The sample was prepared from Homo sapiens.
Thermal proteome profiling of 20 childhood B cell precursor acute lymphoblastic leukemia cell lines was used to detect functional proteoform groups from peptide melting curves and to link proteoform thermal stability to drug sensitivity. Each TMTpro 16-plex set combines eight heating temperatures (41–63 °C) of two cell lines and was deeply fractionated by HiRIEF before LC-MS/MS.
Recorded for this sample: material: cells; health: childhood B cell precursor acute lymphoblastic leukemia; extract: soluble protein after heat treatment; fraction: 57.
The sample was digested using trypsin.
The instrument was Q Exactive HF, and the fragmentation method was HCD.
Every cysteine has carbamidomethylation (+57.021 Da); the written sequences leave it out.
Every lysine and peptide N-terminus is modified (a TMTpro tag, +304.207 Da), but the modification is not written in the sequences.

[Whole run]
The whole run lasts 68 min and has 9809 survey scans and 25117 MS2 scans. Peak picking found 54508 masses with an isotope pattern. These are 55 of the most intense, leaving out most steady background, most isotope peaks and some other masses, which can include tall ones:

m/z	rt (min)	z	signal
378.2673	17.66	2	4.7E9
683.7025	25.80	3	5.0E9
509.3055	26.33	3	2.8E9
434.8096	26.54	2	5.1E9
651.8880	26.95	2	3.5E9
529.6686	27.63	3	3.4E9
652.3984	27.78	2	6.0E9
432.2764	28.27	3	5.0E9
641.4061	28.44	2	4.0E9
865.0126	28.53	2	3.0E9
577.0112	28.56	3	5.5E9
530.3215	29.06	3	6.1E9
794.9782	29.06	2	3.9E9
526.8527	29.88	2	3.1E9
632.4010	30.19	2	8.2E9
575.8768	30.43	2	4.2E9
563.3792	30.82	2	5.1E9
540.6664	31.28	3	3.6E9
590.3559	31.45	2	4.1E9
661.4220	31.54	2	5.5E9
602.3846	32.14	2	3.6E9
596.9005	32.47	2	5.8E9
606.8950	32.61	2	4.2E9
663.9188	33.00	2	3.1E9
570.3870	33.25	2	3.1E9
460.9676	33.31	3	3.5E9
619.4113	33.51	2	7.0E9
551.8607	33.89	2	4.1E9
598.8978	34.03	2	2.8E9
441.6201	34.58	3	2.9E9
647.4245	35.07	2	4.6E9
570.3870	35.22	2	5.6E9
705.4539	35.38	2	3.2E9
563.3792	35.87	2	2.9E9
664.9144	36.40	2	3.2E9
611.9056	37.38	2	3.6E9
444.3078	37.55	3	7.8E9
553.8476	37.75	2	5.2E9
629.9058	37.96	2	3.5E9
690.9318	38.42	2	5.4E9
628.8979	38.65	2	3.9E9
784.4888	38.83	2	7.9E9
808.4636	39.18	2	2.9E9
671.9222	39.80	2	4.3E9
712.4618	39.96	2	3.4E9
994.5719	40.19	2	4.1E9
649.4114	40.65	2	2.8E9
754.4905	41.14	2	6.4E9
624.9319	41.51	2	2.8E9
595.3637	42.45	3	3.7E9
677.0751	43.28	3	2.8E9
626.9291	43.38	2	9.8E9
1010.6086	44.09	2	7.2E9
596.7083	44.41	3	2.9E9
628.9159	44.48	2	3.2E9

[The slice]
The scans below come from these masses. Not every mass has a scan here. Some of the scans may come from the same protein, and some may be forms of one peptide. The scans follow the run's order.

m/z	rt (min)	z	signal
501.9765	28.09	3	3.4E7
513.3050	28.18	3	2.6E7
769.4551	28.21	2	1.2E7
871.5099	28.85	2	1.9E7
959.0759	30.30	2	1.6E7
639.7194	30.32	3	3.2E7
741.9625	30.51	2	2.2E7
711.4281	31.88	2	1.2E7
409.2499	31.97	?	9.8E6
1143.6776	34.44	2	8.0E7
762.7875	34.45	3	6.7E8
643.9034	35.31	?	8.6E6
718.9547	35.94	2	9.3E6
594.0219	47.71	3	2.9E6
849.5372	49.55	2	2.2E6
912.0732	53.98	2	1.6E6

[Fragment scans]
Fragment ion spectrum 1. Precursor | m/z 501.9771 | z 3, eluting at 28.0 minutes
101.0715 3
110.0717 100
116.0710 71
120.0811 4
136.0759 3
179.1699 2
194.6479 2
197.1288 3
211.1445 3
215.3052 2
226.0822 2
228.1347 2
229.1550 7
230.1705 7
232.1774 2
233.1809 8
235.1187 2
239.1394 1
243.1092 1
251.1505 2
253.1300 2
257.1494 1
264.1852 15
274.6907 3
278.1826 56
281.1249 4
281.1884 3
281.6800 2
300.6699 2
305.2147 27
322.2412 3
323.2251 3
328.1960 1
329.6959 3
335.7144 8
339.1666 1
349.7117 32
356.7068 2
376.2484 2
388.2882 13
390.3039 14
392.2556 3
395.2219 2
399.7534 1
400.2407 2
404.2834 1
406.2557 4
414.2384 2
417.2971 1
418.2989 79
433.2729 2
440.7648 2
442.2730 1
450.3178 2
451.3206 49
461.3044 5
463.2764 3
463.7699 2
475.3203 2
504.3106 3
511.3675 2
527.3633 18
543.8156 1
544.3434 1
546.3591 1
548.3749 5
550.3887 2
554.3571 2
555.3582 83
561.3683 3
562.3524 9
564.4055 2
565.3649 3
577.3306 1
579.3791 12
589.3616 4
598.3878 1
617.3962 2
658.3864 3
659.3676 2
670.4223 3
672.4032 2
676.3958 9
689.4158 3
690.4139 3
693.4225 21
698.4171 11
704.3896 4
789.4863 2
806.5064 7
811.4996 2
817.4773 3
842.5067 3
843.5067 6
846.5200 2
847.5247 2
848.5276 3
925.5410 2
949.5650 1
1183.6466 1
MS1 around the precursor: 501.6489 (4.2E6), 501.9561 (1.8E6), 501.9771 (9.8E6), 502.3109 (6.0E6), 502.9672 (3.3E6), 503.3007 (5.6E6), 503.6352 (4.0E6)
Rank 1: LHE(me)LNQK (90%)
Fragment assignments: y1 = 451.3206, y2 = 579.3791, y3 = 693.4225, y4 = 806.5064, y5 = 949.5650, y6^2+ = 543.8156, b1 = 418.2989, b2 = 555.3582, b2^2+ = 278.1826, b3 = 698.4171, b3^2+ = 349.7117, b4 = 811.4996, b4^2+ = 406.2557, b5 = 925.5410, b5^2+ = 463.2764, y2-H2O = 561.3683, y2-NH3 = 562.3524, y2-NH3^2+ = 281.6800, y3-NH3 = 676.3958, y4-NH3 = 789.4863, a1 = 390.3039, a2 = 527.3633, a3 = 670.4223, int LN = 228.1347, int E(me)L-CO = 229.1550, int E(me)L-H2O = 239.1394, int NQ = 243.1092, int HE(me)-CO = 253.1300, int E(me)L = 257.1494, int HE(me) = 281.1249, imm(Q) = 101.0715, imm(H) = 110.0717, whole tag = 305.2147

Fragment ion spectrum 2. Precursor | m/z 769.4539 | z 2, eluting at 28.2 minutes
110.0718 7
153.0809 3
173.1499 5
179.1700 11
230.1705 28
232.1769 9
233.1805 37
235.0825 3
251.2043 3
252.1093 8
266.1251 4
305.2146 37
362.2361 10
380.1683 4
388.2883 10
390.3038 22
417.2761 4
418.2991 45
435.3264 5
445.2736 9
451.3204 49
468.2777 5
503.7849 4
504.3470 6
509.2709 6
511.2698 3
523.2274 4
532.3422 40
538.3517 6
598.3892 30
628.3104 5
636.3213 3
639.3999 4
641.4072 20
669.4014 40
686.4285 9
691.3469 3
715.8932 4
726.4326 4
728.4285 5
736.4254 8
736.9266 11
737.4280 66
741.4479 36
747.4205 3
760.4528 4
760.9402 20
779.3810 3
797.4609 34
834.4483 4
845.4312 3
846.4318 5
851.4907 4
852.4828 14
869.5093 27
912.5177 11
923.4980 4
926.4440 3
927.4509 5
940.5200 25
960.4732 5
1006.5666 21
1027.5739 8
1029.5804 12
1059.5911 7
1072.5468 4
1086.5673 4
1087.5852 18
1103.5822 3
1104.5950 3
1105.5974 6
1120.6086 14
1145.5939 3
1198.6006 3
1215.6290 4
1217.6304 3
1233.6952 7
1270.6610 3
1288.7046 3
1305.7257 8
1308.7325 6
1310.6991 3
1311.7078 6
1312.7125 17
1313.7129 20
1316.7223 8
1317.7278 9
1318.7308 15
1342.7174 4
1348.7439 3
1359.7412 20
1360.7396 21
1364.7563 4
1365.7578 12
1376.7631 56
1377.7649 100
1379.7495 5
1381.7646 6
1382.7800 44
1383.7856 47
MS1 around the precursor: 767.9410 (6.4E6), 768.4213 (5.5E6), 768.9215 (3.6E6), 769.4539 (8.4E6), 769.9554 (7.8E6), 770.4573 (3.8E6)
Rank 1: LNHQE(me)FK (90%)
Fragment assignments: y1 = 451.3204, y2 = 598.3892, y3 = 741.4479, y4 = 869.5093, y5 = 1006.5666, y5^2+ = 503.7849, y6 = 1120.6086, b1 = 418.2991, b2 = 532.3422, b3 = 669.4014, b4 = 797.4609, b5 = 940.5200, b6 = 1087.5852, y4-H2O = 851.4907, y4-NH3 = 852.4828, y6-NH3 = 1103.5822, b5-NH3 = 923.4980, a1 = 390.3038, a2 = 504.3470, a3 = 641.4072, a5 = 912.5177, a6 = 1059.5911, precursor-H2O^2+ = 760.4528, precursor-NH3^2+ = 760.9402, int NHQ = 380.1683, int NHQE(me) = 523.2274, imm(H) = 110.0718, whole tag = 305.2146, y6-NH3 13C = 1104.5950

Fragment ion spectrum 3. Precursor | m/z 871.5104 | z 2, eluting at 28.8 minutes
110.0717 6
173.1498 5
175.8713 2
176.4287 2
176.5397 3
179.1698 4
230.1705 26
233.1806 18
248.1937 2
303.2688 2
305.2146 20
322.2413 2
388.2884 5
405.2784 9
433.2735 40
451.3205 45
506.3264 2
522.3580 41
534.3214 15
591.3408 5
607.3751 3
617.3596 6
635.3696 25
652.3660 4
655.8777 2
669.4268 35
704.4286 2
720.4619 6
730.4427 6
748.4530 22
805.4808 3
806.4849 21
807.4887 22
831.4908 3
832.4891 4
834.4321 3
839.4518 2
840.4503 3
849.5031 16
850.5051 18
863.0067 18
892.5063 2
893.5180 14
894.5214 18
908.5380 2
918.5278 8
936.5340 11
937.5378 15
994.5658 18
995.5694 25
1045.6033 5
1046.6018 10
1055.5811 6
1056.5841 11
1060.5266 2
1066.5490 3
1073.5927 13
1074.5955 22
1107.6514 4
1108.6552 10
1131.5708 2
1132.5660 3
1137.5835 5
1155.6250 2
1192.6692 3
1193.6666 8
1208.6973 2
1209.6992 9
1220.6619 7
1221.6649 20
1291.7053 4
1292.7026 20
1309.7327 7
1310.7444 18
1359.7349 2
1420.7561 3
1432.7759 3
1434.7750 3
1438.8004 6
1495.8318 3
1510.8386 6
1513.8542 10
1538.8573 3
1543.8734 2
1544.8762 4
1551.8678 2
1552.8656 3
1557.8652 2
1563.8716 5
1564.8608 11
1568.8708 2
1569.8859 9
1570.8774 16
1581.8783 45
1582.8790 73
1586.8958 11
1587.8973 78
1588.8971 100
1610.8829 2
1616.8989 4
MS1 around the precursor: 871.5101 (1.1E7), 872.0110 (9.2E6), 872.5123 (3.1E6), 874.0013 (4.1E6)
Rank 1: QTTITSHFAK (99%)
Fragment assignments: y1 = 451.3205, y2 = 522.3580, y3 = 669.4268, y4 = 806.4849, y5 = 893.5180, y6 = 994.5658, y7 = 1107.6514, y8 = 1208.6973, b1 = 433.2735, b2 = 534.3214, b3 = 635.3696, b4 = 748.4530, b5 = 849.5031, b6 = 936.5340, b7 = 1073.5927, b8 = 1220.6619, b9 = 1291.7053, b3-H2O = 617.3596, b4-H2O = 730.4427, b5-H2O = 831.4908, b6-H2O = 918.5278, b7-H2O = 1055.5811, a1 = 405.2784, a2 = 506.3264, a3 = 607.3751, a4 = 720.4619, a6 = 908.5380, a7 = 1045.6033, a8 = 1192.6692, imm(H) = 110.0717, whole tag = 305.2146, b5 13C = 850.5051

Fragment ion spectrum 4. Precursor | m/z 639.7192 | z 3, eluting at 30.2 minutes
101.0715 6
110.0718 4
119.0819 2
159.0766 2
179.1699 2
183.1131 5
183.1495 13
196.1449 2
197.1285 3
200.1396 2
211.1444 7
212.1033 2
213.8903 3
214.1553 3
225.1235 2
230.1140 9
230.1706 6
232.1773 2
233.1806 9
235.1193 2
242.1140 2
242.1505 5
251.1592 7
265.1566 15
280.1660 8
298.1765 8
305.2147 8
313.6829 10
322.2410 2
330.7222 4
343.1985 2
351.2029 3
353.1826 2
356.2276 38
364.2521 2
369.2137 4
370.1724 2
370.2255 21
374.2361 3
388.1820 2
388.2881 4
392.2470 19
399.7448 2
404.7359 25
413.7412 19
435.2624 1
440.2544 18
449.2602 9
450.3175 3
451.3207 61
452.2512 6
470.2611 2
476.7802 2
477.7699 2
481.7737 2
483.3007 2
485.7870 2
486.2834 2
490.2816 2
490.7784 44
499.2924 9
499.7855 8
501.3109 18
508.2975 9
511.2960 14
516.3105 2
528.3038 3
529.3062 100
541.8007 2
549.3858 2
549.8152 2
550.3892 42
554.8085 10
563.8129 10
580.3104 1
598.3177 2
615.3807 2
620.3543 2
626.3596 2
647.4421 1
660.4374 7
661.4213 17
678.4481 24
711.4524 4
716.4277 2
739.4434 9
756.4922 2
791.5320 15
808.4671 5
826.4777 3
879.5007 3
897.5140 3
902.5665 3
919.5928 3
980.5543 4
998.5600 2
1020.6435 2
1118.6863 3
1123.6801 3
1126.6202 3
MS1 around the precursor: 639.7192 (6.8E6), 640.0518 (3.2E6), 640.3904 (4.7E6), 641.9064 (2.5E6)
Rank 1: SHPLSATQIQVK (99%)
Fragment assignments: y1 = 451.3207, y2 = 550.3892, y3 = 678.4481, y4 = 791.5320, y5 = 919.5928, y6 = 1020.6435, b1 = 392.2470, b2 = 529.3062, b2^2+ = 265.1566, b3 = 626.3596, b3^2+ = 313.6829, b4 = 739.4434, b4^2+ = 370.2255, b5 = 826.4777, b5^2+ = 413.7412, b6 = 897.5140, b6^2+ = 449.2602, b7 = 998.5600, b7^2+ = 499.7855, b8 = 1126.6202, b8^2+ = 563.8129, b9^2+ = 620.3543, y3-H2O = 660.4374, y3-NH3 = 661.4213, y5-NH3 = 902.5665, b2-H2O = 511.2960, b5-H2O = 808.4671, b5-H2O^2+ = 404.7359, b6-H2O = 879.5007, b6-H2O^2+ = 440.2544, b7-H2O = 980.5543, b7-H2O^2+ = 490.7784, b8-H2O^2+ = 554.8085, a1 = 364.2521, a2 = 501.3109, a4 = 711.4524, int SA = 159.0766, int PL-CO = 183.1495, int PL = 211.1444, int TQ-H2O = 212.1033, int QI-CO = 214.1553, int TQ = 230.1140, int HP = 235.1193, int QI = 242.1505, int PLS-H2O = 280.1660, int PLS = 298.1765, int TQI = 343.1985, int PLSA = 369.2137, int SATQ = 388.1820, int PLSAT = 470.2611, int PLSATQ = 598.3177, imm(Q) = 101.0715, imm(H) = 110.0718, whole tag = 305.2147

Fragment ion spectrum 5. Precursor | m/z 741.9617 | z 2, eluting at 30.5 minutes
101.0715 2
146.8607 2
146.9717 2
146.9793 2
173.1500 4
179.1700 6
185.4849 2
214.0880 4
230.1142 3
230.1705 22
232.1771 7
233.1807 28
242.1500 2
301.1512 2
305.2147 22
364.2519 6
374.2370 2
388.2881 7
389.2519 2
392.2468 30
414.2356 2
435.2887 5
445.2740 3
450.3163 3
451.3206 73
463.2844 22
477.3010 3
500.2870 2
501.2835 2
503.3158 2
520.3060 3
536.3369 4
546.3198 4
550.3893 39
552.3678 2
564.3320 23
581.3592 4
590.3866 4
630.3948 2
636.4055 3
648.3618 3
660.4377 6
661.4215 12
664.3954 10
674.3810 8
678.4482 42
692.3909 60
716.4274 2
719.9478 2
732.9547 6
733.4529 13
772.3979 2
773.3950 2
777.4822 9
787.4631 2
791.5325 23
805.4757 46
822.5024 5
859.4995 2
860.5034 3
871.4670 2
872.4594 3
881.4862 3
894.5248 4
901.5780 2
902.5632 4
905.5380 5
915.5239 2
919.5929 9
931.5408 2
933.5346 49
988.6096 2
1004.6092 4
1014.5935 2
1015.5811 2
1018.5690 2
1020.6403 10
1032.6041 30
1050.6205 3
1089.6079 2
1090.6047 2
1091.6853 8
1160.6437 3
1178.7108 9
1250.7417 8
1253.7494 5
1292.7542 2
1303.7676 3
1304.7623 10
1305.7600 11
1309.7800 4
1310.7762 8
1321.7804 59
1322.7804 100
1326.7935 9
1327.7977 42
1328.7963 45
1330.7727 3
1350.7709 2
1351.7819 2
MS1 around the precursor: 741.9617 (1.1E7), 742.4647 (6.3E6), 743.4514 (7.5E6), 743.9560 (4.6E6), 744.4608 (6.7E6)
Against scan 4, the neutral mass is about 434.23 Da lighter. The peaks in common include that scan's b1, y1, y2, y3, y4, y5 and y6. Shifted by that mass: scan 4's b6 to 463.2844 (b2 here), b7 to 564.3320 (b3 here), b8 to 692.3909 (b4 here).
Rank 1: SATQIQVK (99%)
Fragment assignments: y1 = 451.3206, y2 = 550.3893, y3 = 678.4482, y4 = 791.5325, y5 = 919.5929, y6 = 1020.6403, y7 = 1091.6853, b1 = 392.2468, b2 = 463.2844, b3 = 564.3320, b4 = 692.3909, b5 = 805.4757, b6 = 933.5346, b7 = 1032.6041, y3-H2O = 660.4377, y3-NH3 = 661.4215, y5-NH3 = 902.5632, b2-H2O = 445.2740, b3-H2O = 546.3198, b4-H2O = 674.3810, b5-H2O = 787.4631, b6-H2O = 915.5239, b7-H2O = 1014.5935, b7-NH3 = 1015.5811, a1 = 364.2519, a2 = 435.2887, a3 = 536.3369, a4 = 664.3954, a5 = 777.4822, a6 = 905.5380, a7 = 1004.6092, precursor-H2O^2+ = 732.9547, precursor-NH3^2+ = 733.4529, int TQ = 230.1142, int QI = 242.1500, int ATQ = 301.1512, int ATQI = 414.2356, imm(Q) = 101.0715, whole tag = 305.2147

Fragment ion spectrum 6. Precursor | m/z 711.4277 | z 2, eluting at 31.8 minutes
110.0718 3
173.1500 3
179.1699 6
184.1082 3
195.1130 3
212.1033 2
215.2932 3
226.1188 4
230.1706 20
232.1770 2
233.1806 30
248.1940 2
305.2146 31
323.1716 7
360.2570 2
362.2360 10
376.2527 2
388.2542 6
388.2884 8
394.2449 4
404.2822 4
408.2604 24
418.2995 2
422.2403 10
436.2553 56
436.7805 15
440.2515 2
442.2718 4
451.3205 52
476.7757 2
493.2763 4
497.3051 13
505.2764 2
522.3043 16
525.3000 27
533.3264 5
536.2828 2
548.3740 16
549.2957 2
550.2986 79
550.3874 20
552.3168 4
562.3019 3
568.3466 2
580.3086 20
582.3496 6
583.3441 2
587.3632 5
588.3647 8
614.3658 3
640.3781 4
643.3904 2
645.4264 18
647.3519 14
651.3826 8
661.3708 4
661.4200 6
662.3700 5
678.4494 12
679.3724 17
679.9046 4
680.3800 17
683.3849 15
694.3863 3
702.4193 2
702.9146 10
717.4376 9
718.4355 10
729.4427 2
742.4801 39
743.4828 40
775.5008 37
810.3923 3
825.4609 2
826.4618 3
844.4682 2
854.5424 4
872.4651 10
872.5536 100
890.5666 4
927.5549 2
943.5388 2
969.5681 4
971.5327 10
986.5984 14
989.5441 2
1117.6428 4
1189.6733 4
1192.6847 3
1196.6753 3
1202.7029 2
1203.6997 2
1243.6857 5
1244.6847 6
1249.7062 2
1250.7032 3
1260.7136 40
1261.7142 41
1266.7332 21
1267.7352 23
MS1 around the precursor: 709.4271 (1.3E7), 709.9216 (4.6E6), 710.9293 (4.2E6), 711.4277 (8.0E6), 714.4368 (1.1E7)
Rank 1: MNPPQVK (99%)
Fragment assignments: y1 = 451.3205, y2 = 550.3874, y3 = 678.4494, y4 = 775.5008, y4^2+ = 388.2542, y5 = 872.5536, y5^2+ = 436.7805, y6 = 986.5984, b1 = 436.2553, b2 = 550.2986, b3 = 647.3519, b5 = 872.4651, b6 = 971.5327, y3-NH3 = 661.4200, y6-NH3 = 969.5681, a1 = 408.2604, a2 = 522.3043, a5 = 844.4682, a6 = 943.5388, precursor-H2O^2+ = 702.4193, precursor-NH3^2+ = 702.9146, int NP-CO = 184.1082, int PP = 195.1130, int NP = 212.1033, int PQ = 226.1188, int PPQ = 323.1716, int PPQV = 422.2403, whole tag = 305.2146

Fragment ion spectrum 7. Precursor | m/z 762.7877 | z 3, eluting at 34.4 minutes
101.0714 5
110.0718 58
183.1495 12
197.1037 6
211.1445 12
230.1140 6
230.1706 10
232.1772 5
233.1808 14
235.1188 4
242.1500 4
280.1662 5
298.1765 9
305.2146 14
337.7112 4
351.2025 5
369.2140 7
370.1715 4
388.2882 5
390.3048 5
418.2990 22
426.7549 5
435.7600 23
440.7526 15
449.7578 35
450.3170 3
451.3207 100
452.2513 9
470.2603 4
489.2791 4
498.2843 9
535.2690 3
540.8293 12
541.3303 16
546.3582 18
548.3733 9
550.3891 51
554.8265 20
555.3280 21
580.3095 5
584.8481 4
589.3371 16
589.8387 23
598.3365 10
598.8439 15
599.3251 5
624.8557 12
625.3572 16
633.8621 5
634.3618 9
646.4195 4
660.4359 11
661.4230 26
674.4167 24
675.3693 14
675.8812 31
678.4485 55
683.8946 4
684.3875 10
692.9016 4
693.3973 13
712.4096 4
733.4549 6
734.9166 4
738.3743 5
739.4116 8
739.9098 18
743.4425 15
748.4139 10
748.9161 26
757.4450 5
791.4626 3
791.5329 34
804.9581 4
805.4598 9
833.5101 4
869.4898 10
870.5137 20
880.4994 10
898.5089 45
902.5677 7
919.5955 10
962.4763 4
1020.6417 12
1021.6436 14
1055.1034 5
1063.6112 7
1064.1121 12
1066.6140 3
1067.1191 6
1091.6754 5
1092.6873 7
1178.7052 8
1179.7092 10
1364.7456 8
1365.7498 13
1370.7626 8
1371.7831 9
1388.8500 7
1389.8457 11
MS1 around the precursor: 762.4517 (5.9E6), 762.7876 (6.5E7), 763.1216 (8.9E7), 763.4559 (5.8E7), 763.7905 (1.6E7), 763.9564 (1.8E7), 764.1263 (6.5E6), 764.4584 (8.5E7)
Against scan 4, the neutral mass is about 369.21 Da heavier. Shared peaks include scan 4's y1, y2, y3, y4, y5 and y6. Moved by the same mass, divided by the ion's charge: that scan's b2 to 898.5089 (b5 here), b2^2+ to 449.7578 (b5^2+ here), b3^2+ to 498.2843 (b6^2+ here), b4^2+ to 554.8265 (b7^2+ here), b5^2+ to 598.3365 (b8^2+ here).
Rank 1: LQQSHPLSATQIQVK (99%)
Fragment assignments: y1 = 451.3207, y2 = 550.3891, y3 = 678.4485, y4 = 791.5329, y5 = 919.5955, y6 = 1020.6417, y7 = 1091.6754, y8 = 1178.7052, y10 = 1388.8500, b1 = 418.2990, b2 = 546.3582, b3 = 674.4167, b5 = 898.5089, b5^2+ = 449.7578, b6^2+ = 498.2843, b7^2+ = 554.8265, b8^2+ = 598.3365, b9^2+ = 633.8621, b10^2+ = 684.3875, b11^2+ = 748.4139, b12^2+ = 804.9581, y3-H2O = 660.4359, y3-NH3 = 661.4230, y5-NH3 = 902.5677, b4-H2O = 743.4425, b5-H2O = 880.4994, b5-H2O^2+ = 440.7526, b6-H2O^2+ = 489.2791, b8-H2O^2+ = 589.3371, b9-H2O^2+ = 624.8557, b11-H2O^2+ = 739.4116, a1 = 390.3048, a3 = 646.4195, a5 = 870.5137, int PL-CO = 183.1495, int PL = 211.1445, int TQ = 230.1140, int HP = 235.1188, int QI = 242.1500, int PLS-H2O = 280.1662, int PLS = 298.1765, int PLSA = 369.2140, int PLSAT = 470.2603, imm(Q) = 101.0714, imm(H) = 110.0718, whole tag = 305.2146, b7^2+ 13C = 555.3280, b8-H2O^2+ 13C = 589.8387, b9-H2O^2+ 13C = 625.3572, y6 13C = 1021.6436, y8 13C = 1179.7092, y10 13C = 1389.8457

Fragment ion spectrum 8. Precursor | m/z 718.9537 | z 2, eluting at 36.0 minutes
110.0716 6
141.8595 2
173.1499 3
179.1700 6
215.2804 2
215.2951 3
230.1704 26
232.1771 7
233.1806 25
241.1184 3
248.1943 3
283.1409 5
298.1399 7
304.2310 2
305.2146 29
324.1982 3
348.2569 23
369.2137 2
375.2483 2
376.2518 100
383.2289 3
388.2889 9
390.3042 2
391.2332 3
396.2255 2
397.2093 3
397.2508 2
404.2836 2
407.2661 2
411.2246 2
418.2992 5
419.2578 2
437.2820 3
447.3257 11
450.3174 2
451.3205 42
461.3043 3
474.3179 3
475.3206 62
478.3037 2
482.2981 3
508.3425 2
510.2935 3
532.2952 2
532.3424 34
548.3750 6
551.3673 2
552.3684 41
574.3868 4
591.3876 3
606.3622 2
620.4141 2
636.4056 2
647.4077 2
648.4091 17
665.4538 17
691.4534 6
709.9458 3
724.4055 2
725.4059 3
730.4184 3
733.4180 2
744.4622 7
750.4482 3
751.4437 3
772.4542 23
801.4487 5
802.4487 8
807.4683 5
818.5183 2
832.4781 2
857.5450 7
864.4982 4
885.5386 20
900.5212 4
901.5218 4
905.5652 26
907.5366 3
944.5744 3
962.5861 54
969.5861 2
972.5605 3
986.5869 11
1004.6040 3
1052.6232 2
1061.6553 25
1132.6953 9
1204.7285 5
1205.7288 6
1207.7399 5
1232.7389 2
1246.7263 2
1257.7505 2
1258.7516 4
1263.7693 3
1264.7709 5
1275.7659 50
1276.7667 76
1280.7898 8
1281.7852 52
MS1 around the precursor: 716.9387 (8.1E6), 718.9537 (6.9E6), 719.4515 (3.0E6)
Rank 1: AVGPE(me)ITK (90%)
Fragment assignments: y1 = 451.3205, y2 = 552.3684, y3 = 665.4538, y5 = 905.5652, y6 = 962.5861, y7 = 1061.6553, b1 = 376.2518, b2 = 475.3206, b3 = 532.3424, b5 = 772.4542, b6 = 885.5386, b7 = 986.5869, y6-H2O = 944.5744, a1 = 348.2569, a2 = 447.3257, a5 = 744.4622, a6 = 857.5450, precursor-H2O^2+ = 709.9458, int PE(me) = 241.1184, int GPE(me) = 298.1399, int VGPE(me) = 397.2093, int GPE(me)I = 411.2246, whole tag = 305.2146

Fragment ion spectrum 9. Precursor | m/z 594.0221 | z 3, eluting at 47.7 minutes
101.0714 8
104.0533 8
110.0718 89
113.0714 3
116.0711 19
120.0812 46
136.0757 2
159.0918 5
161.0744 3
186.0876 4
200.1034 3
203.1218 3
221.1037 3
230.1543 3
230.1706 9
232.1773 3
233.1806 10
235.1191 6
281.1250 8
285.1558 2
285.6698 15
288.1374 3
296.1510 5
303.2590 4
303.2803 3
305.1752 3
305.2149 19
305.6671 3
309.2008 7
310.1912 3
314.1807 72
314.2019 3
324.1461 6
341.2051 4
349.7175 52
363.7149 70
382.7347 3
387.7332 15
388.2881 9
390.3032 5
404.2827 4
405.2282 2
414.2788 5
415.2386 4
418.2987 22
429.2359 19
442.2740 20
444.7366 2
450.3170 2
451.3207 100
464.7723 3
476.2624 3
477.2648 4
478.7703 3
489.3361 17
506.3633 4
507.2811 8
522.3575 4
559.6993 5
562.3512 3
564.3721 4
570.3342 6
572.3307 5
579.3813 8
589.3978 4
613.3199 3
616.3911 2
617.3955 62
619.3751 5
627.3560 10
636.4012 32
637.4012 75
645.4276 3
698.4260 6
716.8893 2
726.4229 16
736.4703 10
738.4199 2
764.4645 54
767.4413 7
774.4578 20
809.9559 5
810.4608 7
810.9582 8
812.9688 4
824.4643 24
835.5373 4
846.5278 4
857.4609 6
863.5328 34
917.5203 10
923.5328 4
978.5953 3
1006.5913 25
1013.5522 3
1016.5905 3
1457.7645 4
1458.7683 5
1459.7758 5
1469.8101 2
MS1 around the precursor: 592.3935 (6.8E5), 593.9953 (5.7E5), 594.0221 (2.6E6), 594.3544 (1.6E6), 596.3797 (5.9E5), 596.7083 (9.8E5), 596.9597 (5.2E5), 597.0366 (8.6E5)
Rank 1: LAQFVE(me)HWK (90%)
Fragment assignments: y1 = 451.3207, y2 = 637.4012, y3 = 774.4578, y3^2+ = 387.7332, y4 = 917.5203, y5 = 1016.5905, b1 = 418.2987, b2 = 489.3361, b3 = 617.3955, b4 = 764.4645, b5 = 863.5328, b6 = 1006.5913, b7^2+ = 572.3307, a1 = 390.3032, a3 = 589.3978, a4 = 736.4703, a5 = 835.5373, a6 = 978.5953, int AQ = 200.1034, int E(me)H = 281.1250, int HW-CO = 296.1510, int HW = 324.1461, imm(Q) = 101.0714, imm(H) = 110.0718, imm(F) = 120.0812, imm(W) = 159.0918, whole tag = 305.2149

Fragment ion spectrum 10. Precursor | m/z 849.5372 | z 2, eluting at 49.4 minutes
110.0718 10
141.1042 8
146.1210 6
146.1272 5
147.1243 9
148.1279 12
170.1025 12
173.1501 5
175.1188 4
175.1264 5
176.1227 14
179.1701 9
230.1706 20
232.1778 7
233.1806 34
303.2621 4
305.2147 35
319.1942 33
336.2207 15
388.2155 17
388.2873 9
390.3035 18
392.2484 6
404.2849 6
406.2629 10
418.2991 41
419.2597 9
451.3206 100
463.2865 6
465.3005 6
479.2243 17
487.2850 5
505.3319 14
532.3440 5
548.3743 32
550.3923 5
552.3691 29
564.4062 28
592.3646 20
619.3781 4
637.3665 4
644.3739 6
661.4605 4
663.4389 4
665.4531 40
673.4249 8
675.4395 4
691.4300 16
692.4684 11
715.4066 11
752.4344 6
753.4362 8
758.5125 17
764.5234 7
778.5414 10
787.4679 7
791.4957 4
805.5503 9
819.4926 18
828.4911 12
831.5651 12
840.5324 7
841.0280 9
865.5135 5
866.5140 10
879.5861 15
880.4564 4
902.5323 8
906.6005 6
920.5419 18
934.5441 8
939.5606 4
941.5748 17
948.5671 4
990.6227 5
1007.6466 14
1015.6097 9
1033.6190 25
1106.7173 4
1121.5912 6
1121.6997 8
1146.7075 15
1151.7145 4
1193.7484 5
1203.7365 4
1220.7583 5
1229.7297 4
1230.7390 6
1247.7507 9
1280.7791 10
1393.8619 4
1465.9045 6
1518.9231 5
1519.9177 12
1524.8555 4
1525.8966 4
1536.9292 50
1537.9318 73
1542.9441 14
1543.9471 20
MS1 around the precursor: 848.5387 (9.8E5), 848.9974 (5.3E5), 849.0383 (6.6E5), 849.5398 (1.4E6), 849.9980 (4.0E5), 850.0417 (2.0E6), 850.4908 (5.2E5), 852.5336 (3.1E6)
Rank 1: LSSVQTLLTK (99%)
Fragment assignments: y1 = 451.3206, y2 = 552.3691, y3 = 665.4531, y4 = 778.5414, y5 = 879.5861, y6 = 1007.6466, y7 = 1106.7173, y8 = 1193.7484, y9 = 1280.7791, b1 = 418.2991, b2 = 505.3319, b3 = 592.3646, b4 = 691.4300, b5 = 819.4926, b6 = 920.5419, b7 = 1033.6190, b8 = 1146.7075, b9 = 1247.7507, y6-NH3 = 990.6227, b4-H2O = 673.4249, b6-H2O = 902.5323, b7-H2O = 1015.6097, b9-NH3 = 1230.7390, a1 = 390.3035, a4 = 663.4389, a5 = 791.4957, precursor-H2O^2+ = 840.5324, precursor-NH3^2+ = 841.0280, whole tag = 305.2147

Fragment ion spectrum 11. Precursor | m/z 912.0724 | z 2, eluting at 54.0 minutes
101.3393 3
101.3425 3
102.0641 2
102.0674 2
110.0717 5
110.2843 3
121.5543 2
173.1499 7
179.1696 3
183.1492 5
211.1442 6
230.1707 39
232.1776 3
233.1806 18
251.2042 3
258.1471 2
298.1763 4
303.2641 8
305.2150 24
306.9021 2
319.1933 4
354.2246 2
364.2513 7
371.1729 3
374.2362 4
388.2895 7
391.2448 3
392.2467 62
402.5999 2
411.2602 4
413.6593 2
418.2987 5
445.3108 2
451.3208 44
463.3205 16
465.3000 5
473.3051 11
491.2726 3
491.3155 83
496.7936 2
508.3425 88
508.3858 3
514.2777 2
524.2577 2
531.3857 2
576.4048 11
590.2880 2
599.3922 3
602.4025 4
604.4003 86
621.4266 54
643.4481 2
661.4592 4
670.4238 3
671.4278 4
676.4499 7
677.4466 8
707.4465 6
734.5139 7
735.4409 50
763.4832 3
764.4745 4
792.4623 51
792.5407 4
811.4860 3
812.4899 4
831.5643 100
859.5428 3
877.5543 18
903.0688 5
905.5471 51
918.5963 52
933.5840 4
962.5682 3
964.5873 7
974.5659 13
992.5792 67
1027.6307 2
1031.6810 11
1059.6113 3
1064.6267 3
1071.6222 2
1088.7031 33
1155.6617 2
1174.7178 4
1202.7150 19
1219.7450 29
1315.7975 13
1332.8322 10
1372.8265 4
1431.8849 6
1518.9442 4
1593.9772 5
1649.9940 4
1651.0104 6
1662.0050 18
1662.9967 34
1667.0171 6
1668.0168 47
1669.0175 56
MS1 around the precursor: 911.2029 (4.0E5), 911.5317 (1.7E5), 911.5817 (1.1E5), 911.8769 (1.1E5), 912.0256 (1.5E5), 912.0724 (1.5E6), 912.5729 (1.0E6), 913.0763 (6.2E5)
Rank 1: SVIMGLSPILGK (99%)
Fragment assignments: y1 = 451.3208, y2 = 508.3425, y3 = 621.4266, y4 = 734.5139, y5 = 831.5643, y6 = 918.5963, y7 = 1031.6810, y8 = 1088.7031, y9 = 1219.7450, y10 = 1332.8322, y11 = 1431.8849, b1 = 392.2467, b2 = 491.3155, b3 = 604.4003, b4 = 735.4409, b5 = 792.4623, b6 = 905.5471, b7 = 992.5792, b9 = 1202.7150, b10 = 1315.7975, b11 = 1372.8265, y11-H2O^2+ = 707.4465, b2-H2O = 473.3051, b7-H2O = 974.5659, b8-H2O = 1071.6222, a1 = 364.2513, a2 = 463.3205, a3 = 576.4048, a6 = 877.5543, a7 = 964.5873, a9 = 1174.7178, precursor-H2O^2+ = 903.0688, int PI-CO = 183.1492, int PI = 211.1442, int GLS = 258.1471, int LSP = 298.1763, int LSPI = 411.2602, whole tag = 305.2150

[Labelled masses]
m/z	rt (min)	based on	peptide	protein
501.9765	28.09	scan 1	LHE(me)LNQK	SPTAN1
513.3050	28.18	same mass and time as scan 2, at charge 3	LNHQE(me)FK	SPTAN1
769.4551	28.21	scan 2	LNHQE(me)FK	SPTAN1
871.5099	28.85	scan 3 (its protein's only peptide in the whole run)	QTTITSHFAK	DNMT1 (rests on one peptide)
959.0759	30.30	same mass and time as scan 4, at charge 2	SHPLSATQIQVK	SPTAN1
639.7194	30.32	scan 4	SHPLSATQIQVK	SPTAN1
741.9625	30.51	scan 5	SATQIQVK	SPTAN1
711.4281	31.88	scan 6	MNPPQVK	STAT5A (or a close relative)
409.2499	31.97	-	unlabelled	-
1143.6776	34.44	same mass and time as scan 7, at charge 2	LQQSHPLSATQIQVK	SPTAN1
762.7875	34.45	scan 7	LQQSHPLSATQIQVK	SPTAN1
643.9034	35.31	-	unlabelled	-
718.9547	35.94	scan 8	AVGPE(me)ITK	PPP2R1A
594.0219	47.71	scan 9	LAQFVE(me)HWK	SPTAN1
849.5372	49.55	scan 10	LSSVQTLLTK	SPTAN1
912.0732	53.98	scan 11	SVIMGLSPILGK	PPP2R1A

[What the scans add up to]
- Scans 1, 2, 4, 5, 7, 9 and 10: 7 peptides of Spectrin alpha chain, non-erythrocytic 1 (SPTAN1, Q13813). These scans cover residues 321-335, 865-871, 1845-1853, 2008-2017 and 2343-2349 of its 2472 residues.
- Scans 8 and 11: 2 peptides of Serine/threonine-protein phosphatase 2A 65 kDa regulatory subunit A alpha isoform (PPP2R1A, P30153). These scans cover residues 273-280 and 347-358 of its 589 residues.